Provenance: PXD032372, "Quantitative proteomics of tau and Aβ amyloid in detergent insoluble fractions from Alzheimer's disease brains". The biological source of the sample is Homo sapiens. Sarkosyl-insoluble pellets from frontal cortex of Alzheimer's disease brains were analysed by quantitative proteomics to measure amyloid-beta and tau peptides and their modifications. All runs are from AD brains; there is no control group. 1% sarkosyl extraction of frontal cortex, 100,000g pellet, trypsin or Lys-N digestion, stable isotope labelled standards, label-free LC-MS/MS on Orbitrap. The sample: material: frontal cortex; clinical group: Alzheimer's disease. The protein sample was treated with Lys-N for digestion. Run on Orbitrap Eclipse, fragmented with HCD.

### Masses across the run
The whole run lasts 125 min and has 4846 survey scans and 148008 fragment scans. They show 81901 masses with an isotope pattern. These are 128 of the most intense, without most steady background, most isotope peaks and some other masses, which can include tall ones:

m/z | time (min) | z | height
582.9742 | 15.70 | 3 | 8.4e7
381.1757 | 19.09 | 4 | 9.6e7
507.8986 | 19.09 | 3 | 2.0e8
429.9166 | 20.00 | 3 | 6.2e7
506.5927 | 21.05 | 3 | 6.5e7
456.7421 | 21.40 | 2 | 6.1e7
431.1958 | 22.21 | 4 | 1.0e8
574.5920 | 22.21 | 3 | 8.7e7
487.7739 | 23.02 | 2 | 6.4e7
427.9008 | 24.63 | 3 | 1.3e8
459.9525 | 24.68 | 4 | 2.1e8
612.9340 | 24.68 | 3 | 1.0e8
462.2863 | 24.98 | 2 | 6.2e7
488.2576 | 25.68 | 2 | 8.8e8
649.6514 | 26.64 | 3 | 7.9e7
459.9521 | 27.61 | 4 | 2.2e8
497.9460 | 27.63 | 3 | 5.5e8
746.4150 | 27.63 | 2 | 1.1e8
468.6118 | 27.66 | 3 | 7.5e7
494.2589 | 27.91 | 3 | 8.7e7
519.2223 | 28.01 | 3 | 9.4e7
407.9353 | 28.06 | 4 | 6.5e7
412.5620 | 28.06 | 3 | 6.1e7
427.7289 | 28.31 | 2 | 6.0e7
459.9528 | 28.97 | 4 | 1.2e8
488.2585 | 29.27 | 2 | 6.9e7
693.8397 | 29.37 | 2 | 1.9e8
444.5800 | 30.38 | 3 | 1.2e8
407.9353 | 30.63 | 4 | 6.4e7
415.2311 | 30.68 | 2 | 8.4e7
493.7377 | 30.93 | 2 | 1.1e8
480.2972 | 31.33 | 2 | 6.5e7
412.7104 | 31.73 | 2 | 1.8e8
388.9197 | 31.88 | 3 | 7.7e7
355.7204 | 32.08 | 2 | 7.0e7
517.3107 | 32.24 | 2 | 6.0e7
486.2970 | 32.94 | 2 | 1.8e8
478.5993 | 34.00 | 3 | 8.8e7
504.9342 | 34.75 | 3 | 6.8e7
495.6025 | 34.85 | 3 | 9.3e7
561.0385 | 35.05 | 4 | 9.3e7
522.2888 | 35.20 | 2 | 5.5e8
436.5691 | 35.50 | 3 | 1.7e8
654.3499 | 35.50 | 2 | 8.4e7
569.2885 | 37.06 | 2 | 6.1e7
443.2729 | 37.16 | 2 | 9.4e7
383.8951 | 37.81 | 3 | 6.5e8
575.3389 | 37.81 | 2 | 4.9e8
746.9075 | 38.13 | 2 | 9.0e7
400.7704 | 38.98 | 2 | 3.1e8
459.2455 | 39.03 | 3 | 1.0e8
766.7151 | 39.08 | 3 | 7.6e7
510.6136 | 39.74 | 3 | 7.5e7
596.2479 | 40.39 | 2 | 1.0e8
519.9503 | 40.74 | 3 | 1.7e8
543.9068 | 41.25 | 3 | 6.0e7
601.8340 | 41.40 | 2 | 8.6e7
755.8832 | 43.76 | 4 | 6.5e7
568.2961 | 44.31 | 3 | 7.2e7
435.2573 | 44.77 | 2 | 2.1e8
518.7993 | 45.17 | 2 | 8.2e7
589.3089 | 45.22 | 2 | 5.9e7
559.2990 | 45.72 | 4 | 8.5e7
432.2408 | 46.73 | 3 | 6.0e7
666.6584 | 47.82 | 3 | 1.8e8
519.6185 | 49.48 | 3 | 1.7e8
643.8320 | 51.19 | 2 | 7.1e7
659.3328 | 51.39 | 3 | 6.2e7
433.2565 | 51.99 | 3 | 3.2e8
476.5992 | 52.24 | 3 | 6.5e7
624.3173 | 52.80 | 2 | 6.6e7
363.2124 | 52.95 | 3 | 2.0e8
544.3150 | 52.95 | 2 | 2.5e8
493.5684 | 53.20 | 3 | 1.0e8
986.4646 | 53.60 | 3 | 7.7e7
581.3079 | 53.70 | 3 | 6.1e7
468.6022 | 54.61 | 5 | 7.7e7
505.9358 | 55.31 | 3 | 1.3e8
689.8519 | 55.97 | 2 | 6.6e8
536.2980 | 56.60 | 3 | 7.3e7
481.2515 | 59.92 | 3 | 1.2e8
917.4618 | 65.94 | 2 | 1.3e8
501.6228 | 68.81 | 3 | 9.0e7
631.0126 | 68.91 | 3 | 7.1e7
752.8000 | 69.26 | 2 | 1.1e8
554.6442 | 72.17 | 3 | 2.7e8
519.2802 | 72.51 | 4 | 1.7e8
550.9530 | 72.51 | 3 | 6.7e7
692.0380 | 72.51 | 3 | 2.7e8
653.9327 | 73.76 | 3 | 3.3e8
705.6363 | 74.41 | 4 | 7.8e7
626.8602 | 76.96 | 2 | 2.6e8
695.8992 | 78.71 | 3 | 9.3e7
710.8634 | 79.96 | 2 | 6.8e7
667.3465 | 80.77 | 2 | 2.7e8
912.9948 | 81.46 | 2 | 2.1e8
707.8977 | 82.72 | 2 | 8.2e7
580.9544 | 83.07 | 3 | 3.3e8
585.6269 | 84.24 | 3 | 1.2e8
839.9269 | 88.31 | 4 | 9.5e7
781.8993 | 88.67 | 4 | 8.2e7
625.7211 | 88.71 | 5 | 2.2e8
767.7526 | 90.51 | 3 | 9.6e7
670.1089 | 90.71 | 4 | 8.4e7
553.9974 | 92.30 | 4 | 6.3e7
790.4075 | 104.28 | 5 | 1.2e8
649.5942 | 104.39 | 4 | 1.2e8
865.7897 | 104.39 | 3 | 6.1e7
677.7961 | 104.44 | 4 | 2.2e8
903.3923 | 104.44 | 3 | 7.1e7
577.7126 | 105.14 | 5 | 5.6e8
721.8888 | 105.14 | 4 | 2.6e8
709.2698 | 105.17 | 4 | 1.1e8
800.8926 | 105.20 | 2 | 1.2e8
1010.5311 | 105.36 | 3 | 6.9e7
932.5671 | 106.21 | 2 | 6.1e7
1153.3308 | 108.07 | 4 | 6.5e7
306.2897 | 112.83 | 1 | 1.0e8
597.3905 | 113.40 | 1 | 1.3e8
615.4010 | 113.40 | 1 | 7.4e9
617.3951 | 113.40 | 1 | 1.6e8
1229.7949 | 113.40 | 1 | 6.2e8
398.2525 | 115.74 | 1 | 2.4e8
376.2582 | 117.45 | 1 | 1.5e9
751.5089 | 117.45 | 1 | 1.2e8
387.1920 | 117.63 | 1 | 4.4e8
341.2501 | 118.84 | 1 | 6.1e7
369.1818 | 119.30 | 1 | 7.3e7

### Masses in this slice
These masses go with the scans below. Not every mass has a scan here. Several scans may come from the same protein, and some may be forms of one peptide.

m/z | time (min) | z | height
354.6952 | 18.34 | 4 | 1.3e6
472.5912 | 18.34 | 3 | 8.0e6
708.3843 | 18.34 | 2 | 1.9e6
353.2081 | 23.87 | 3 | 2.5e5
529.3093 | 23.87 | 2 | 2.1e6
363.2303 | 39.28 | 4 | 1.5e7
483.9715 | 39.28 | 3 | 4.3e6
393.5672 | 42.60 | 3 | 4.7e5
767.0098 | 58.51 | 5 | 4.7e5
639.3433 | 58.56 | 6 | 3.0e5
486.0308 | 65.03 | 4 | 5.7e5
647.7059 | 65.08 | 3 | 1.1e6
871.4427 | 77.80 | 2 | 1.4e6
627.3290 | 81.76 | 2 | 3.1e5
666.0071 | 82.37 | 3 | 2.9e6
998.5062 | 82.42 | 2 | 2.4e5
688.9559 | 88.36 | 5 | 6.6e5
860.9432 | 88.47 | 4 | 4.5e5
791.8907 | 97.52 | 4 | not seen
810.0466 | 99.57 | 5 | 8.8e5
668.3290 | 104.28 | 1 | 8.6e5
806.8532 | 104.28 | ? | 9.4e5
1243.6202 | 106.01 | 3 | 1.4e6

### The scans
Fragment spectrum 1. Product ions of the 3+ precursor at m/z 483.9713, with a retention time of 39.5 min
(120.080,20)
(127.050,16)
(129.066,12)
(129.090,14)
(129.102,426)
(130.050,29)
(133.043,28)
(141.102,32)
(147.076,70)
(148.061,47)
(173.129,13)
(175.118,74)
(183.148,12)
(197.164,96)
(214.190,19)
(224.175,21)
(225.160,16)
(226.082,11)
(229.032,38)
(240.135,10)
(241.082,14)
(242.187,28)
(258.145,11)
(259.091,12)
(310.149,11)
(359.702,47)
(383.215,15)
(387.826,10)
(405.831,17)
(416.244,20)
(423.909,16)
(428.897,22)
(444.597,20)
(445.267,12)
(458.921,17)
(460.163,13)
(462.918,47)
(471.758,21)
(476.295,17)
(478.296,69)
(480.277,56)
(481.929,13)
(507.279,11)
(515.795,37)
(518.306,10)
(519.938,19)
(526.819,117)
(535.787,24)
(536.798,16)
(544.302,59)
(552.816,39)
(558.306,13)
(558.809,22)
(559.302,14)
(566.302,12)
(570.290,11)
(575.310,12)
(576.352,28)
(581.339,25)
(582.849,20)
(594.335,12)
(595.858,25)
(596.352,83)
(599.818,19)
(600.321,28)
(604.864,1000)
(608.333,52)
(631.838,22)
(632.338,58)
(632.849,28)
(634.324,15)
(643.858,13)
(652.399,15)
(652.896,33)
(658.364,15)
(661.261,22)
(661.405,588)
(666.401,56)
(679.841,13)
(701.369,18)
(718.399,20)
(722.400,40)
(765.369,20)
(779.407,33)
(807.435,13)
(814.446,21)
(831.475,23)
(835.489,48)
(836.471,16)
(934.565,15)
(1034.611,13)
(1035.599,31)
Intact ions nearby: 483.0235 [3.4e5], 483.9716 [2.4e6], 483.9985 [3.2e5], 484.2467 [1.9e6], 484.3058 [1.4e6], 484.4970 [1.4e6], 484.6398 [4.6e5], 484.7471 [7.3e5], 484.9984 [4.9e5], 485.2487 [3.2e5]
Proposed peptide: KIGVTVLSRIHAR (99%)
From: Carbonyl reductase [NADPH] 1 (CBR1, P16152)
Fragment matches:
* 604.864 = y11²⁺
* 661.405 = y12²⁺
* 526.819 = y9²⁺
* 596.352 = y11-NH3²⁺
* 175.118 = y1
* 478.296 = parent-NH3³⁺
* 835.489 = y7-NH3
* 722.400 = y6-NH3
* 652.896 = y12-NH3²⁺
* 141.102 = b3-H2O²⁺
* 1035.599 = y9-NH3
* 242.187 = b2
* 576.352 = y10²⁺
* 595.858 = y11-H2O²⁺
* 224.175 = b2-H2O
* 214.190 = a2
* 476.295 = y8²⁺
* 225.160 = b2-NH3
* 383.215 = y3
* 652.399 = y5
* 934.565 = y8-NH3
* 1034.611 = y9-H2O
* 258.145 = internal GVT
* 240.135 = internal GVT-H2O
* 518.306 = y9-NH3²⁺

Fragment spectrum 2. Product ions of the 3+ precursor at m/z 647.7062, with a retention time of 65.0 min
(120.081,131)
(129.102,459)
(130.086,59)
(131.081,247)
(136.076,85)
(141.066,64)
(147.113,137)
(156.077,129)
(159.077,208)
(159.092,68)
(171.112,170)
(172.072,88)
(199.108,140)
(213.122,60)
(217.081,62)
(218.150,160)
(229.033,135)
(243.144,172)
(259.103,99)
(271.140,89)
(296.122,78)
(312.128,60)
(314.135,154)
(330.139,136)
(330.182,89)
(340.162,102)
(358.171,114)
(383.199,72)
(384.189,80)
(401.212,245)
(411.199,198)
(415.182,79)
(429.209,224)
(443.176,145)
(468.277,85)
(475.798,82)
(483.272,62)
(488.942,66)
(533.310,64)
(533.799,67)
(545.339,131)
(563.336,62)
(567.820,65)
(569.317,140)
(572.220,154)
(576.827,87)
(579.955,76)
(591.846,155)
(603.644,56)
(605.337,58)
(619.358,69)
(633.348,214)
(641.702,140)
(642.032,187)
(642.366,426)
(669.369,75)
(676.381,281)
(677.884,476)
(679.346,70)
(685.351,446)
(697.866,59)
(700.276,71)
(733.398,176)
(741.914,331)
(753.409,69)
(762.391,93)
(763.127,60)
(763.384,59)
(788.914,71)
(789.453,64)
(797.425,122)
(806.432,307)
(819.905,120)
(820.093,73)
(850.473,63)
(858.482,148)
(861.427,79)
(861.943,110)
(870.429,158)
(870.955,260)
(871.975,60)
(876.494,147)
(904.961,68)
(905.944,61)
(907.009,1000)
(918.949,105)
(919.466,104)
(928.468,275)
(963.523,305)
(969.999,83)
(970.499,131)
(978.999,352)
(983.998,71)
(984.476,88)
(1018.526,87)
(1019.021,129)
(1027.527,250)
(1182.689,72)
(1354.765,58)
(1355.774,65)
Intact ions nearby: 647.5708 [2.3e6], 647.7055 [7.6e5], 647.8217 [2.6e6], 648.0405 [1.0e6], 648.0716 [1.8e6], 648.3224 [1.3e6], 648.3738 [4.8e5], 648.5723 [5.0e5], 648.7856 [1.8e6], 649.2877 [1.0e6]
Proposed peptide: KPQGRVVNVSSIMSVRAL (90%)
From: Carbonyl reductase [NADPH] 1 (CBR1, P16152)
Fragment matches:
* 907.009 = y17²⁺
* 642.366 = parent-NH3³⁺ isotope
* 963.523 = y9
* 676.381 = y6
* 642.032 = parent-NH3³⁺
* 733.398 = b14-H2O²⁺
* 858.482 = y16²⁺
* 876.494 = y8
* 641.702 = parent-H2O³⁺
* 545.339 = y5
* 330.182 = y6-NH3²⁺
* 576.827 = b11²⁺
* 567.820 = b11-H2O²⁺
* 533.310 = b10²⁺

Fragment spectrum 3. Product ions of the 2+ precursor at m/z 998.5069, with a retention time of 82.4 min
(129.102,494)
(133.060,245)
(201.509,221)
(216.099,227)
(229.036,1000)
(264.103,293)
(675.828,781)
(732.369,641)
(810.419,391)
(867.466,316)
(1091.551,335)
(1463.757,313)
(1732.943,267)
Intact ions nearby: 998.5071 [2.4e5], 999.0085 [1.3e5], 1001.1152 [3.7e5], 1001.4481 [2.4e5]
Proposed peptide: KFRSETITEEELVGLMN (90%)
From: Carbonyl reductase [NADPH] 1 (CBR1, P16152)
Fragment matches:
* 675.828 = b11²⁺
* 732.369 = b12²⁺
* 810.419 = b14²⁺
* 1463.757 = b12
* 264.103 = y2
* 1732.943 = b15
* 133.060 = y1

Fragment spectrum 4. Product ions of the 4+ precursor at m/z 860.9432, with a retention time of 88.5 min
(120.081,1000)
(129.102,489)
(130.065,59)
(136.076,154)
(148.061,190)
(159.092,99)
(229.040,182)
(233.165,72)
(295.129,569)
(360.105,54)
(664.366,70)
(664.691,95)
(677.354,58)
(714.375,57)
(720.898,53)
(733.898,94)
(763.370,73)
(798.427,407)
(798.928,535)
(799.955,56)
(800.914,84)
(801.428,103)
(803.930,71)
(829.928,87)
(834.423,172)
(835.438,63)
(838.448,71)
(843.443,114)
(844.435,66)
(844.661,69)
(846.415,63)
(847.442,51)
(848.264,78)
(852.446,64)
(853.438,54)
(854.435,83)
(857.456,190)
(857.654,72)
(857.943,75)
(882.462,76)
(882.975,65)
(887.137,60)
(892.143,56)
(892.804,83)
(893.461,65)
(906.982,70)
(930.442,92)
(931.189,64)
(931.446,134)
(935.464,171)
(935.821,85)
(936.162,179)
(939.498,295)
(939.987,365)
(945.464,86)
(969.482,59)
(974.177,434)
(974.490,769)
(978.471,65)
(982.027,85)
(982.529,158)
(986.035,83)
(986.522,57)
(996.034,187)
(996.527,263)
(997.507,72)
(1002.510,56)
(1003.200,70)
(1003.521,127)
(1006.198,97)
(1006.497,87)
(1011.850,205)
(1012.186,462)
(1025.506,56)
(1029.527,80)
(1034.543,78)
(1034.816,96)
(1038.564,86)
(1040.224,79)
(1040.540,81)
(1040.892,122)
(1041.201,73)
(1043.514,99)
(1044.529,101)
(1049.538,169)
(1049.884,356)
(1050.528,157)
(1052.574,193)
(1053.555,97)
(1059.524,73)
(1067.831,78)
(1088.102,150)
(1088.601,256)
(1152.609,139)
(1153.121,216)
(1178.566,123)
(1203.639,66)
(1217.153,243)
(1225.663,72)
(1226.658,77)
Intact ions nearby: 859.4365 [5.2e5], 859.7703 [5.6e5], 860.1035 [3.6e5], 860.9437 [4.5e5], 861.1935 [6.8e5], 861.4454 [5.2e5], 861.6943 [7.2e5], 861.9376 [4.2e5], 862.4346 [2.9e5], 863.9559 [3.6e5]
Proposed peptide: KDLEQRRAAGEVLEPANLLAEEKDEDLLFE (99%)
From: V-type proton ATPase subunit D (ATP6V1D, Q9Y5K8)
Fragment matches:
* 120.081 = immonium F
* 295.129 = y2
* 798.928 = b14²⁺ isotope
* 1012.186 = b27³⁺ isotope
* 974.177 = b26³⁺
* 798.427 = b14²⁺
* 939.498 = b17²⁺
* 996.527 = b18²⁺ isotope
* 1088.601 = b20²⁺ isotope
* 1217.153 = b22²⁺
* 1011.850 = b27³⁺
* 1052.574 = b19²⁺
* 148.061 = y1
* 996.034 = b18²⁺
* 936.162 = b25³⁺ isotope
* 1049.538 = b28³⁺
* 1088.102 = b20²⁺
* 1152.609 = b21²⁺
* 1178.566 = y21-NH3²⁺
* 1044.529 = y18²⁺
* 733.898 = b13²⁺
* 935.821 = b25³⁺
* 892.804 = b24³⁺
* 882.462 = b16²⁺
* 838.448 = b15-NH3²⁺
* 664.366 = b18³⁺
* 677.354 = b12²⁺
* 360.105 = internal DED

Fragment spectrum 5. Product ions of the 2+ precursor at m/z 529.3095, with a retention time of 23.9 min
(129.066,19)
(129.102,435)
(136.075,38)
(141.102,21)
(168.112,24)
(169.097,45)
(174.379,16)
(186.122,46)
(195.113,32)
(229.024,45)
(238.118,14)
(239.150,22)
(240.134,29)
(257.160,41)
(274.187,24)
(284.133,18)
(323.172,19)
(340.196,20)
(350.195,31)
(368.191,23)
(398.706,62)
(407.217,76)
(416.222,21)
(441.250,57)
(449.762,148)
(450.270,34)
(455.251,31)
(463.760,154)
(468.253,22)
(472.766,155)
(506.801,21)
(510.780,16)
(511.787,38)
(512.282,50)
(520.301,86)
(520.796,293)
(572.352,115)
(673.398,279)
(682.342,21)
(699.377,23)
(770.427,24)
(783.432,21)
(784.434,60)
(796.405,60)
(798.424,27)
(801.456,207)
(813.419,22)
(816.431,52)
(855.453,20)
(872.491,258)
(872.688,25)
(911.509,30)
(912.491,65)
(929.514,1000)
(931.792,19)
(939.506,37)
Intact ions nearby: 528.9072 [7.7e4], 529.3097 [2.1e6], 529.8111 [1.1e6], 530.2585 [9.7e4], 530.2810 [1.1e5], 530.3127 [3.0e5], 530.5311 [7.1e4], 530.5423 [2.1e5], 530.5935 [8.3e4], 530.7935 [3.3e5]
Proposed peptide: KGAQTGRNLL (99%)
From: V-type proton ATPase subunit D (ATP6V1D, Q9Y5K8)
Fragment matches:
* 929.514 = y9
* 520.796 = parent-NH3²⁺
* 673.398 = y6
* 872.491 = y8
* 801.456 = y7
* 463.760 = b9²⁺
* 572.352 = y5
* 520.301 = parent-H2O²⁺
* 407.217 = b8²⁺
* 912.491 = y9-NH3
* 398.706 = b8-NH3²⁺
* 784.434 = y7-NH3
* 796.405 = b8-NH3
* 186.122 = b2
* 169.097 = b2-NH3
* 257.160 = b3
* 350.195 = b7²⁺
* 455.251 = b9-NH3²⁺
* 911.509 = y9-H2O
* 240.134 = b3-NH3
* 168.112 = b2-H2O
* 368.191 = b4-NH3
* 699.377 = b7
* 239.150 = b3-H2O
* 468.253 = b5-H2O
* 813.419 = b8
* 783.432 = y7-H2O
* 855.453 = y8-NH3
* 129.066 = internal GA

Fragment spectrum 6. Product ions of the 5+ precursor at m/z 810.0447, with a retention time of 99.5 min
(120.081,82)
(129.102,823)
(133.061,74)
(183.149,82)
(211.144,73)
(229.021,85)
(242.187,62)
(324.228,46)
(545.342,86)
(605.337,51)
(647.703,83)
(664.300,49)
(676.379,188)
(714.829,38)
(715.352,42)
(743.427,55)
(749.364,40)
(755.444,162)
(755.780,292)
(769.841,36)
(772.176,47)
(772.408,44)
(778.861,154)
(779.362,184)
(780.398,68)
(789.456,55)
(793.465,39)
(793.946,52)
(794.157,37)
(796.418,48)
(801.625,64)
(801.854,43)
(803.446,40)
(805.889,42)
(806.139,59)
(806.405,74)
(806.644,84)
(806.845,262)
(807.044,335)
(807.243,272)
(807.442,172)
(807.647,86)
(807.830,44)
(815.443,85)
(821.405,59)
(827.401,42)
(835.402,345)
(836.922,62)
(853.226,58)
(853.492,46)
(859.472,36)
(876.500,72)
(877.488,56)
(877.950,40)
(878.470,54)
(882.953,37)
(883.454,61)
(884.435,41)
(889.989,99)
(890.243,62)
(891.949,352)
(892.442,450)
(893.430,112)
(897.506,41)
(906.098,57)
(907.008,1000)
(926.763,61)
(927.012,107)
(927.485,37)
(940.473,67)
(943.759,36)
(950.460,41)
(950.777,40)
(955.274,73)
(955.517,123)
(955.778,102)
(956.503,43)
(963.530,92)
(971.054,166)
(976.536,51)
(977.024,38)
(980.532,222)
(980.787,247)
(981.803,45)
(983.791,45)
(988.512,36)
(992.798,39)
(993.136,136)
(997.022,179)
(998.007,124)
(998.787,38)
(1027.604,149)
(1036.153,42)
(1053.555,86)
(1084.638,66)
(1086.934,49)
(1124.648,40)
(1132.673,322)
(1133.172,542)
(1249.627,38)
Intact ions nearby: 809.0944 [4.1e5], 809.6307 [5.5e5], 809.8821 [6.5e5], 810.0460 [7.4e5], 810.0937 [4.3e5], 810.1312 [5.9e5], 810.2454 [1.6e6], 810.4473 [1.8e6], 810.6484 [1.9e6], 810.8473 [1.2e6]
Compared with scan 2, the neutral mass is about 2105.09 Da heavier. The peaks in common include scan 2's y5, y6, y8, y9 and y17²⁺.
Proposed peptide: KTNFFGTRDVC[Carbamidomethyl]TELLPLIKPQGRVVNVSSIMSVRAL (90%)
From: Carbonyl reductase [NADPH] 1 (CBR1, P16152)
Fragment matches:
* 907.008 = y17²⁺
* 1133.172 = y21²⁺ isotope
* 892.442 = b15²⁺ isotope
* 891.949 = b15²⁺
* 835.402 = b14²⁺
* 807.044 = parent-NH3⁵⁺ 2nd isotope
* 1132.673 = y21²⁺
* 755.780 = y21³⁺ isotope
* 807.243 = parent-NH3⁵⁺ 3rd isotope
* 806.845 = parent-NH3⁵⁺ isotope
* 676.379 = y6
* 779.362 = b7-NH3
* 997.022 = b17²⁺
* 971.054 = y18²⁺
* 755.444 = y21³⁺
* 778.861 = b13²⁺
* 1027.604 = y19²⁺
* 963.530 = y9
* 1053.555 = b18²⁺
* 545.342 = y5
* 806.644 = parent-NH3⁵⁺
* 647.703 = y18³⁺
* 120.081 = immonium F
* 876.500 = y8
* 940.473 = b16²⁺
* 883.454 = b15-H2O²⁺ isotope
* 789.456 = y7
* 324.228 = internal LLP
* 882.953 = b15-H2O²⁺
* 859.472 = y8-NH3
* 988.512 = b17-NH3²⁺

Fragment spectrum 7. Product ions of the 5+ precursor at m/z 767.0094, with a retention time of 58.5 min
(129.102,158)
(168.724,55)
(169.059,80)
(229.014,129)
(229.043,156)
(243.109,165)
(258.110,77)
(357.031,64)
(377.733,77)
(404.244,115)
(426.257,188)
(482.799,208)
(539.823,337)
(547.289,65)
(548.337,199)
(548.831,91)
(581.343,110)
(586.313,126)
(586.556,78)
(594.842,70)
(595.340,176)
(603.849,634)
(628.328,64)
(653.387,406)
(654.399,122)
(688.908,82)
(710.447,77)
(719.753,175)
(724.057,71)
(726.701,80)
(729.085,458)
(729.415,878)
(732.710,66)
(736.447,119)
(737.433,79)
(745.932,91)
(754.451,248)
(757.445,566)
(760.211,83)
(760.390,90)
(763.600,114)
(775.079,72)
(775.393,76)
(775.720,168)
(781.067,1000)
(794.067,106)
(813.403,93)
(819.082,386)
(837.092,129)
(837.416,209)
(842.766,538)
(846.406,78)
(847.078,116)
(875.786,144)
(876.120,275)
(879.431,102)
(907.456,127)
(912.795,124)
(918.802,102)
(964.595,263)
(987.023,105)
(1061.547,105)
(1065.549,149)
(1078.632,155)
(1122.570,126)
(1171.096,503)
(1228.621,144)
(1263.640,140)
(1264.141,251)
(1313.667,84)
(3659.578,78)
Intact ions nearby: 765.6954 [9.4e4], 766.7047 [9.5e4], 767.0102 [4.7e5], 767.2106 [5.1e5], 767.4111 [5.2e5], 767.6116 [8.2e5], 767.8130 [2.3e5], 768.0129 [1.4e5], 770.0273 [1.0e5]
Proposed peptide: KPRTVATPLNQVANPNSAIFGGARPREEVVQKEQE (90%)
From: Eukaryotic translation initiation factor 4H (EIF4H, Q15056)
Fragment matches:
* 781.067 = y21³⁺
* 603.849 = b11²⁺
* 842.766 = y23³⁺
* 1171.096 = y21²⁺
* 653.387 = b12²⁺
* 819.082 = y22³⁺
* 539.823 = b10²⁺
* 876.120 = y24³⁺ isotope
* 964.595 = b9
* 1264.141 = y23²⁺ isotope
* 754.451 = b7
* 482.799 = b9²⁺
* 426.257 = b8²⁺
* 595.340 = b11-NH3²⁺
* 243.109 = internal NQ
* 1078.632 = b10
* 1065.549 = y19²⁺
* 875.786 = y24³⁺
* 1263.640 = y23²⁺
* 1122.570 = y20²⁺
* 736.447 = b7-H2O
* 763.600 = parent-NH3⁵⁺
* 745.932 = b14²⁺
* 760.390 = y6
* 688.908 = b13²⁺
* 737.433 = b7-NH3
* 258.110 = y2-H2O
* 377.733 = b7²⁺
* 594.842 = b11-H2O²⁺
* 628.328 = y10-H2O²⁺

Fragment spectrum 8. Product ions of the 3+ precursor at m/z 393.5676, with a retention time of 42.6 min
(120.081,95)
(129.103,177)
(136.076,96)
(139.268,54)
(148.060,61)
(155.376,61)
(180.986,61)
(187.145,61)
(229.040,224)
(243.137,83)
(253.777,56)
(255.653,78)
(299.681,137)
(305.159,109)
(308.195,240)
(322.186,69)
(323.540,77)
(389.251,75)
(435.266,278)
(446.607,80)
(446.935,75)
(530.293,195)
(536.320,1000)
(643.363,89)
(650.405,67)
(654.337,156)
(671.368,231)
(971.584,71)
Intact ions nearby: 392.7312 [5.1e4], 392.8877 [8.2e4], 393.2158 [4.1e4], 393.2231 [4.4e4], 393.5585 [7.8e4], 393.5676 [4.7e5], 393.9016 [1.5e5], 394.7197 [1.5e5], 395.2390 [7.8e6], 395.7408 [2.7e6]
Proposed peptide: KKSDALTLRF (99%)
From: V-type proton ATPase subunit D (ATP6V1D, Q9Y5K8)
Fragment matches:
* 536.320 = y4
* 435.266 = y3
* 530.293 = b5
* 129.103 = b2²⁺
* 305.159 = y2-NH3
* 120.081 = immonium F
* 322.186 = y2

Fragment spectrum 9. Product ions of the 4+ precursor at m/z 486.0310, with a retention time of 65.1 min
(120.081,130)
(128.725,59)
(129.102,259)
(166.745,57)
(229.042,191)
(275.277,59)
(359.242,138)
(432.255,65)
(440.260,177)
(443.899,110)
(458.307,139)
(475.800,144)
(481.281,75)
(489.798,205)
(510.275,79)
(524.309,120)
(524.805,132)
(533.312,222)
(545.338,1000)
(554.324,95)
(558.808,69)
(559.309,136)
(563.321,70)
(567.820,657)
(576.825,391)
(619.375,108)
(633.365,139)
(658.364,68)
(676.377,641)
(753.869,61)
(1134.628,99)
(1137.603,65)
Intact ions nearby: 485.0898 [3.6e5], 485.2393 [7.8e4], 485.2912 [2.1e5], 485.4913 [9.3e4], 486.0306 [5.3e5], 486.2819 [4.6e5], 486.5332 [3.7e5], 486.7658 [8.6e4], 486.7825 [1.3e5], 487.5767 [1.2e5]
Same neutral mass as scan 2, at another charge and at about the same time. Shared peaks include scan 2's b10²⁺, b11²⁺, y5 and y6.
Proposed peptide: KPQGRVVNVSSIMSVRAL (90%)
From: Carbonyl reductase [NADPH] 1 (CBR1, P16152)
Fragment matches:
* 545.338 = y5
* 567.820 = b11-H2O²⁺
* 676.377 = y6
* 576.825 = b11²⁺
* 533.312 = b10²⁺
* 489.798 = b9²⁺
* 440.260 = b8²⁺
* 458.307 = y4
* 633.365 = b12²⁺
* 359.242 = y3
* 524.805 = b10-NH3²⁺
* 524.309 = b10-H2O²⁺
* 1134.628 = b11-H2O
* 481.281 = b9-NH3²⁺
* 658.364 = y6-H2O

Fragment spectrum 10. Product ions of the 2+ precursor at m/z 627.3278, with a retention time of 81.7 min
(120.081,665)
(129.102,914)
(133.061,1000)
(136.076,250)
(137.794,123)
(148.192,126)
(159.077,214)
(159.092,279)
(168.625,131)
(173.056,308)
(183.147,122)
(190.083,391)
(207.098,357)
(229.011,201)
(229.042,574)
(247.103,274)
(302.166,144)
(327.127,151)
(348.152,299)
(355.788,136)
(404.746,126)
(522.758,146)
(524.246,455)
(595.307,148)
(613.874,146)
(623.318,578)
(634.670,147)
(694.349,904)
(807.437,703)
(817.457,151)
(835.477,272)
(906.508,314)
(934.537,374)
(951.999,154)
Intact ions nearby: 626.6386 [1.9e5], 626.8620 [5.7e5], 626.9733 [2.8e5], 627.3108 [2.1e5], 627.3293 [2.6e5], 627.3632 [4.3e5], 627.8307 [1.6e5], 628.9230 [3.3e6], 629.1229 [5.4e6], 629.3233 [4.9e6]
Proposed peptide: [Acetyl]-SSGIHVALVTGGN (99%)
From: Carbonyl reductase [NADPH] 1 (CBR1, P16152)
Fragment matches:
* 133.061 = y1
* 694.349 = b7
* 807.437 = b8
* 623.318 = b6
* 524.246 = b5
* 190.083 = y2
* 906.508 = b9
* 173.056 = y2-NH3
* 348.152 = y4
* 247.103 = y3
* 159.077 = internal TG

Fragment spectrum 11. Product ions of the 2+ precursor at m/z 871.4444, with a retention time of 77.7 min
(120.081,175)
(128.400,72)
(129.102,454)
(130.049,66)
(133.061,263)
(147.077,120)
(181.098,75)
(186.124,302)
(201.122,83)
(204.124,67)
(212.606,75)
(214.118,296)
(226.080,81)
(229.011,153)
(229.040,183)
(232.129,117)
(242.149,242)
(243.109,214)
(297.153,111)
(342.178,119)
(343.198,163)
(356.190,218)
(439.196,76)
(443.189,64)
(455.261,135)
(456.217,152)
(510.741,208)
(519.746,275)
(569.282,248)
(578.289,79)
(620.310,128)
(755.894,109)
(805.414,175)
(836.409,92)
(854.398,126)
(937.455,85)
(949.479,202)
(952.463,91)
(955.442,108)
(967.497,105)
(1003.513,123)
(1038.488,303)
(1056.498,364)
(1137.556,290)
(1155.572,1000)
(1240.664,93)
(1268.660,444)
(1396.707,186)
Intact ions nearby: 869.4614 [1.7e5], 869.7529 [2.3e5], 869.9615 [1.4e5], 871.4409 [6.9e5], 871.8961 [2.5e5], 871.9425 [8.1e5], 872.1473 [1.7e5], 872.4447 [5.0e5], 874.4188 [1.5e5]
Proposed peptide: KFTAGDFSTTVIQNVN (99%)
From: V-type proton ATPase subunit D (ATP6V1D, Q9Y5K8)
Fragment matches:
* 1155.572 = b11
* 1268.660 = b12
* 1056.498 = b10
* 1038.488 = b10-H2O
* 214.118 = y2-H2O
* 1137.556 = b11-H2O
* 519.746 = b10-H2O²⁺
* 133.061 = y1
* 569.282 = b11-H2O²⁺
* 242.149 = internal IQ
* 356.190 = internal IQN
* 243.109 = internal QN
* 1396.707 = b13
* 120.081 = immonium F
* 805.414 = b15²⁺
* 456.217 = y4-H2O
* 455.261 = internal VIQN
* 620.310 = b6
* 854.398 = b8
* 342.178 = internal QNV
* 232.129 = y2
* 755.894 = b14²⁺
* 955.442 = b9
* 1240.664 = a12
* 836.409 = b8-H2O
* 937.455 = b9-H2O
* 201.122 = internal TV
* 578.289 = b11²⁺

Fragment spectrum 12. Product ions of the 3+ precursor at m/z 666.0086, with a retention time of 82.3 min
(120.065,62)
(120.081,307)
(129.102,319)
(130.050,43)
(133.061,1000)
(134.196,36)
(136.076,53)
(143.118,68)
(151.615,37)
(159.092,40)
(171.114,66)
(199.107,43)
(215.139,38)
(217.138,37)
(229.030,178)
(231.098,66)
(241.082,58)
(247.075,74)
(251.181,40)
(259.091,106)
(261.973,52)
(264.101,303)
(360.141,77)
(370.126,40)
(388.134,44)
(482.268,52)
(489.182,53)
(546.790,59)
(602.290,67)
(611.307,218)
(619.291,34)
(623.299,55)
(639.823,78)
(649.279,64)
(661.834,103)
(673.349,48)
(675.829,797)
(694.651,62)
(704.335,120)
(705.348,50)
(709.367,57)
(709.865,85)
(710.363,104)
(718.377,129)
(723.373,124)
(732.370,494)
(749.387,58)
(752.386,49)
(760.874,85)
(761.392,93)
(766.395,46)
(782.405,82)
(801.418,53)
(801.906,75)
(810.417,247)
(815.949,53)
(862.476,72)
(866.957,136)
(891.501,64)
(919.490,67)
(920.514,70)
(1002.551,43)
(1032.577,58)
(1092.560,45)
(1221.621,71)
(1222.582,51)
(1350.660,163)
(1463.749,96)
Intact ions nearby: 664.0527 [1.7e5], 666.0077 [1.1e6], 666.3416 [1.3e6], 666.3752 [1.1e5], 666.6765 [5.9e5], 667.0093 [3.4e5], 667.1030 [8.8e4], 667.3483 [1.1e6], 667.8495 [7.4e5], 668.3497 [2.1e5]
Same neutral mass as scan 3, in a different charge state and at about the same time. The peaks in common include scan 3's b11²⁺, b12, b12²⁺, b14²⁺, y1 and y2.
Proposed peptide: KFRSETITEEELVGLMN (99%)
From: Carbonyl reductase [NADPH] 1 (CBR1, P16152)
Fragment matches:
* 133.061 = y1
* 675.829 = b11²⁺
* 732.370 = b12²⁺
* 120.081 = immonium F
* 264.101 = y2
* 810.417 = b14²⁺
* 611.307 = b10²⁺
* 1350.660 = b11
* 866.957 = b15²⁺
* 723.373 = b12-H2O²⁺
* 259.091 = internal EE
* 1463.749 = b12
* 360.141 = internal TEE
* 801.906 = b14-NH3²⁺
* 247.075 = y2-NH3
* 862.476 = b7
* 1221.621 = b10
* 143.118 = internal GL-CO
* 231.098 = internal ET
* 171.114 = internal GL
* 546.790 = b9²⁺
* 749.387 = b6
* 241.082 = internal EE-H2O
* 489.182 = internal TEEE
* 801.418 = b14-H2O²⁺
* 482.268 = b8²⁺
* 1092.560 = b9
* 388.134 = internal EEE
* 370.126 = internal EEE-H2O
* 215.139 = internal TI

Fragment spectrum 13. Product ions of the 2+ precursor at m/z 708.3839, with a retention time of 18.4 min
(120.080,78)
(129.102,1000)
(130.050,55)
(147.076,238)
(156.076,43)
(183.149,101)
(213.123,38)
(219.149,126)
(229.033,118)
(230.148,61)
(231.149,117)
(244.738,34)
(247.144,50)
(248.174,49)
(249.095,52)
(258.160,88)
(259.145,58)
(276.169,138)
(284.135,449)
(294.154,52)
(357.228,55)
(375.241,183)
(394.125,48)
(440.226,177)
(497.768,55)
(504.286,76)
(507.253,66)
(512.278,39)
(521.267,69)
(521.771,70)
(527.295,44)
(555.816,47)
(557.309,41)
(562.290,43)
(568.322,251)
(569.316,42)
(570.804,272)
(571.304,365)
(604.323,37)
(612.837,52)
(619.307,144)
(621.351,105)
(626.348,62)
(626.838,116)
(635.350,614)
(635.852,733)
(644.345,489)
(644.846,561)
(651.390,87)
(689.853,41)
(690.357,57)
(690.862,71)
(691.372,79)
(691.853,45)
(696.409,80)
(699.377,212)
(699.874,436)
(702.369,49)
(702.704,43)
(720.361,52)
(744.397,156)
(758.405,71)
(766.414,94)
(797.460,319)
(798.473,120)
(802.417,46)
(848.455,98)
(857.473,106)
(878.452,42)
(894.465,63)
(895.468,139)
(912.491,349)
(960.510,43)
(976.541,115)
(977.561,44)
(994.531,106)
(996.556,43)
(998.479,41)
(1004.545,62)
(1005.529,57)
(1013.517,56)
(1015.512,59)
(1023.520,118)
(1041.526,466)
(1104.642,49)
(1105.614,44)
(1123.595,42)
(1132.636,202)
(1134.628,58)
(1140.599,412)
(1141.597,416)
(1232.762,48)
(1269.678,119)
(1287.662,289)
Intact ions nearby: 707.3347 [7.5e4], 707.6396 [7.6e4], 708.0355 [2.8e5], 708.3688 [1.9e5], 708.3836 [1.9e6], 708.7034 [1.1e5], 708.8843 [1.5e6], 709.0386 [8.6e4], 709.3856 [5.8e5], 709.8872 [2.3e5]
Proposed peptide: KFVEDTKKGVHQ (99%)
From: Carbonyl reductase [NADPH] 1 (CBR1, P16152)
Fragment matches:
* 635.852 = b11²⁺ isotope
* 635.350 = b11²⁺
* 644.846 = y11²⁺ isotope
* 644.345 = y11²⁺
* 1041.526 = y9
* 284.135 = y2
* 699.874 = parent-NH3²⁺
* 1141.597 = y10 isotope
* 1140.599 = y10
* 571.304 = y10²⁺ isotope
* 912.491 = y8
* 797.460 = y7
* 1287.662 = y11
* 570.804 = y10²⁺
* 568.322 = y5
* 147.076 = y1
* 699.377 = parent-H2O²⁺
* 1132.636 = b10
* 375.241 = b3
* 440.226 = y4
* 619.307 = b5
* 895.468 = y8-NH3
* 276.169 = b2
* 219.149 = internal FV-CO
* 1269.678 = b11
* 1023.520 = y9-H2O
* 626.838 = b11-NH3²⁺
* 976.541 = b8
* 848.455 = b7
* 258.160 = b2-H2O
* 696.409 = y6
* 120.080 = immonium F
* 504.286 = b4
* 521.771 = y9²⁺ isotope
* 521.267 = y9²⁺
* 894.465 = y8-H2O
* 626.348 = b11-H2O²⁺
* 230.148 = internal TK
* 259.145 = b2-NH3
* 357.228 = b3-H2O
* 130.050 = y1-NH3
* 294.154 = internal GVH
* 720.361 = b6
* 247.144 = internal FV
* 1104.642 = a10
* 248.174 = a2
* 562.290 = y10-NH3²⁺
* 1123.595 = y10-NH3

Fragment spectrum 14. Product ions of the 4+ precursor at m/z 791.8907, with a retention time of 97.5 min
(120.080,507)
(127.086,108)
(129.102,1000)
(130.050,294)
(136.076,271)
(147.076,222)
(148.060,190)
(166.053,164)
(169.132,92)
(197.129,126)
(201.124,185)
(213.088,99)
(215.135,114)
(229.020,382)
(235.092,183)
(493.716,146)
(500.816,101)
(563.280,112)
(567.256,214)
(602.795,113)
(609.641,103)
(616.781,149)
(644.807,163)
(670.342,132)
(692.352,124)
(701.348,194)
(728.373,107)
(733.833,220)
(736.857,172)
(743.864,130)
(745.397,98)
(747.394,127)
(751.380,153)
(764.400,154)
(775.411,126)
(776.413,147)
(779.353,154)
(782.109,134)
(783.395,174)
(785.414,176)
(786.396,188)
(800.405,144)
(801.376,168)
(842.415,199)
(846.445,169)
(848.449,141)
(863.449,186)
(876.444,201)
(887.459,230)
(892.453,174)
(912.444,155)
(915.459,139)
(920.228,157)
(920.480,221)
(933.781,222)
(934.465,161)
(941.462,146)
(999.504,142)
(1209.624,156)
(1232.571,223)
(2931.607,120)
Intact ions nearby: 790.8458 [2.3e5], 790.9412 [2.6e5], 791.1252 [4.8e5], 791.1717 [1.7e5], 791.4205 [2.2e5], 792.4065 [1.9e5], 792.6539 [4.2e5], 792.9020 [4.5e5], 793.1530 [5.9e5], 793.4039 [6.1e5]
Proposed peptide: KSPEEGAETPVYLALLPPDAEGPHGQFVSE (60%) or anything else (40%)
From: Carbonyl reductase [NADPH] 1 (CBR1, P16152), if the peptide is right
Fragment matches:
* 120.080 = immonium F
* 130.050 = y1-H2O
* 136.076 = immonium Y
* 733.833 = y14²⁺
* 701.348 = b13²⁺
* 148.060 = y1
* 235.092 = y2
* 736.857 = b14²⁺
* 644.807 = b12²⁺
* 692.352 = b13-H2O²⁺
* 563.280 = b11²⁺

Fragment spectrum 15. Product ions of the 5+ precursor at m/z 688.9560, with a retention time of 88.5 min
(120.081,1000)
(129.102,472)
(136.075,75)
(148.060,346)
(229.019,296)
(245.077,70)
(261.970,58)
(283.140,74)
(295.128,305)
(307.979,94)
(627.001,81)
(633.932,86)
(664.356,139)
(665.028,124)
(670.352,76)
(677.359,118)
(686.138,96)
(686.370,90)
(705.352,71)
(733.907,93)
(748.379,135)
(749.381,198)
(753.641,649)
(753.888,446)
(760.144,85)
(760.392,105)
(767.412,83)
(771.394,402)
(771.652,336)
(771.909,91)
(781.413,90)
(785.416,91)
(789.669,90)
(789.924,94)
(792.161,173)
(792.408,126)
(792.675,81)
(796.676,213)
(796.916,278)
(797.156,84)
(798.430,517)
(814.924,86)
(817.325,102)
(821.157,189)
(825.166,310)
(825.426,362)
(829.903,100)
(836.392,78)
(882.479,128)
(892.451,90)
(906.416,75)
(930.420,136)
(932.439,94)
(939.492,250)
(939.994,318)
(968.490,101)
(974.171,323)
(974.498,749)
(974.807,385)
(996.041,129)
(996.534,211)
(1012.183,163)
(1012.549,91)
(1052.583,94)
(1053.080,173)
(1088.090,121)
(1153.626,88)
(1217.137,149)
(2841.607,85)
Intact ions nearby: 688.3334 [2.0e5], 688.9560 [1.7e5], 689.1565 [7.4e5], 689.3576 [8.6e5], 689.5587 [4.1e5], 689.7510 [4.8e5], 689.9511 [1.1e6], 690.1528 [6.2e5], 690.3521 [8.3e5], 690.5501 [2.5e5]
The same neutral mass as scan 4, in a different charge state and at about the same time. The peaks in common include that scan's b18²⁺, b18³⁺, b19²⁺, b20²⁺, b22²⁺, b26³⁺, y1 and y2.
Proposed peptide: KDLEQRRAAGEVLEPANLLAEEKDEDLLFE (90%)
From: V-type proton ATPase subunit D (ATP6V1D, Q9Y5K8)
Fragment matches:
* 120.081 = immonium F
* 974.498 = b26³⁺ isotope
* 798.430 = b14²⁺
* 148.060 = y1
* 974.171 = b26³⁺
* 939.994 = b17²⁺ isotope
* 295.128 = y2
* 939.492 = b17²⁺
* 996.534 = b18²⁺ isotope
* 1053.080 = b19²⁺ isotope
* 1217.137 = b22²⁺
* 664.356 = b18³⁺
* 996.041 = b18²⁺
* 882.479 = b16²⁺
* 1088.090 = b20²⁺
* 677.359 = b12²⁺
* 1052.583 = b19²⁺
* 789.924 = b14-NH3²⁺
* 733.907 = b13²⁺
* 283.140 = internal PAN

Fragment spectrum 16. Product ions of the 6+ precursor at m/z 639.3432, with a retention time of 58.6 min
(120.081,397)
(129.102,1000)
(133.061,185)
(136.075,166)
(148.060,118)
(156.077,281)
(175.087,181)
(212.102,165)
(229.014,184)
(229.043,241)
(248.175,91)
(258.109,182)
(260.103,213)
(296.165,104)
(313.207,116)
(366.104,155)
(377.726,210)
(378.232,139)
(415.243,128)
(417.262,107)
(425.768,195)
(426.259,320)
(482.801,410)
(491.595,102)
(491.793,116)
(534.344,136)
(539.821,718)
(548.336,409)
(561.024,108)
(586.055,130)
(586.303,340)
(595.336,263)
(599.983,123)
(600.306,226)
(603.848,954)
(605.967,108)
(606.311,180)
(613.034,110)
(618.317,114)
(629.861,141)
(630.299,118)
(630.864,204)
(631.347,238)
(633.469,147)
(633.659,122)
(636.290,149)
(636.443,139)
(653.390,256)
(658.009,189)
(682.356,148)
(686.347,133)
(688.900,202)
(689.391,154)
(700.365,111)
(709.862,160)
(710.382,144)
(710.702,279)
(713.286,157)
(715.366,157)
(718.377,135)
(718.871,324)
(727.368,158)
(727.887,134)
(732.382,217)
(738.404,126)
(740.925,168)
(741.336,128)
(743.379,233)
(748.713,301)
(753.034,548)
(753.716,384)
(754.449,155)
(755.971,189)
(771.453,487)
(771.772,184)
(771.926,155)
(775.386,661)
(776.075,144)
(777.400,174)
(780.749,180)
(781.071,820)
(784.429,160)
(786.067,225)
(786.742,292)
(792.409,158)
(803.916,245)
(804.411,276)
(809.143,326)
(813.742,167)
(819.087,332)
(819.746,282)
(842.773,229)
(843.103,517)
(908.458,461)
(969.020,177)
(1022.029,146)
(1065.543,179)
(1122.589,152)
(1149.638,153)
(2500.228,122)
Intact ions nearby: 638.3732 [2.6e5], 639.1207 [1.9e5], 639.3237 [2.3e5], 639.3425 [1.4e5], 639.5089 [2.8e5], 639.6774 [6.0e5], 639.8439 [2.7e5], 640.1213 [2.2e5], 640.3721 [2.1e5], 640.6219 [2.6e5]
The same neutral mass as scan 7, at another charge and at about the same time. Recurring here: that scan's b11²⁺, b12²⁺, b13²⁺, y19²⁺, y20²⁺, y21³⁺, y22³⁺ and y23³⁺.
Proposed peptide: KPRTVATPLNQVANPNSAIFGGARPREEVVQKEQE (90%)
From: Eukaryotic translation initiation factor 4H (EIF4H, Q15056)
Fragment matches:
* 603.848 = b11²⁺
* 781.071 = y21³⁺
* 539.821 = b10²⁺
* 843.103 = y23³⁺ isotope
* 482.801 = b9²⁺
* 120.081 = immonium F
* 819.087 = y22³⁺
* 426.259 = b8²⁺
* 748.713 = y20³⁺
* 710.702 = y19³⁺
* 595.336 = b11-NH3²⁺
* 653.390 = b12²⁺
* 842.773 = y23³⁺
* 377.726 = b7²⁺
* 688.900 = b13²⁺
* 658.009 = y17³⁺
* 258.109 = y2-H2O
* 1065.543 = y19²⁺
* 754.449 = b7
* 1122.589 = y20²⁺
* 1022.029 = y18²⁺
* 710.382 = internal PREEVV
* 148.060 = y1

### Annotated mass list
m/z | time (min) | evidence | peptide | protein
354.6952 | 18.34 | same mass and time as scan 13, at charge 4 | KFVEDTKKGVHQ | CBR1
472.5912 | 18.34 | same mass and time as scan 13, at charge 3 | KFVEDTKKGVHQ | CBR1
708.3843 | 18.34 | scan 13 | KFVEDTKKGVHQ | CBR1
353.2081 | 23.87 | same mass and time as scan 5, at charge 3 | KGAQTGRNLL | ATP6V1D
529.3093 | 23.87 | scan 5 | KGAQTGRNLL | ATP6V1D
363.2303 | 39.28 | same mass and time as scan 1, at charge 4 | KIGVTVLSRIHAR | CBR1
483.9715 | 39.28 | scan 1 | KIGVTVLSRIHAR | CBR1
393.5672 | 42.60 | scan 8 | KKSDALTLRF | ATP6V1D
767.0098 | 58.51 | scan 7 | KPRTVATPLNQVANPNSAIFGGARPREEVVQKEQE | EIF4H
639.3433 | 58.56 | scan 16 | KPRTVATPLNQVANPNSAIFGGARPREEVVQKEQE | EIF4H
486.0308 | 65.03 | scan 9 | KPQGRVVNVSSIMSVRAL | CBR1
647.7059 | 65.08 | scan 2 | KPQGRVVNVSSIMSVRAL | CBR1
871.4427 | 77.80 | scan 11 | KFTAGDFSTTVIQNVN | ATP6V1D
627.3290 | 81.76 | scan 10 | [Acetyl]-SSGIHVALVTGGN | CBR1
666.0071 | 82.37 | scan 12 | KFRSETITEEELVGLMN | CBR1
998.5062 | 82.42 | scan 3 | KFRSETITEEELVGLMN | CBR1
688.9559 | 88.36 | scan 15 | KDLEQRRAAGEVLEPANLLAEEKDEDLLFE | ATP6V1D
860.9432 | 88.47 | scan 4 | KDLEQRRAAGEVLEPANLLAEEKDEDLLFE | ATP6V1D
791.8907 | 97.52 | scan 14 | KSPEEGAETPVYLALLPPDAEGPHGQFVSE (uncertain) | CBR1, if the peptide is right
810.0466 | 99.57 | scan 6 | KTNFFGTRDVC[Carbamidomethyl]TELLPLIKPQGRVVNVSSIMSVRAL | CBR1
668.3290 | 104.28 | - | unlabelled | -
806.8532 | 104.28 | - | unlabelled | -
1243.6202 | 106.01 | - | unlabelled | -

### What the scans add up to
- Scans 1, 2, 3, 6, 9, 10, 12 and 13: 6 peptides of Carbonyl reductase [NADPH] 1 (CBR1, P16152). These scans cover residues 2-14, 112-147, 157-185 and 198-210 of its 277 residues. Scan 14 may belong here too.
- Scans 4, 5, 8, 11 and 15: 4 peptides of V-type proton ATPase subunit D (ATP6V1D, Q9Y5K8). These scans cover residues 24-33, 35-44, 73-88 and 218-247 of its 247 residues.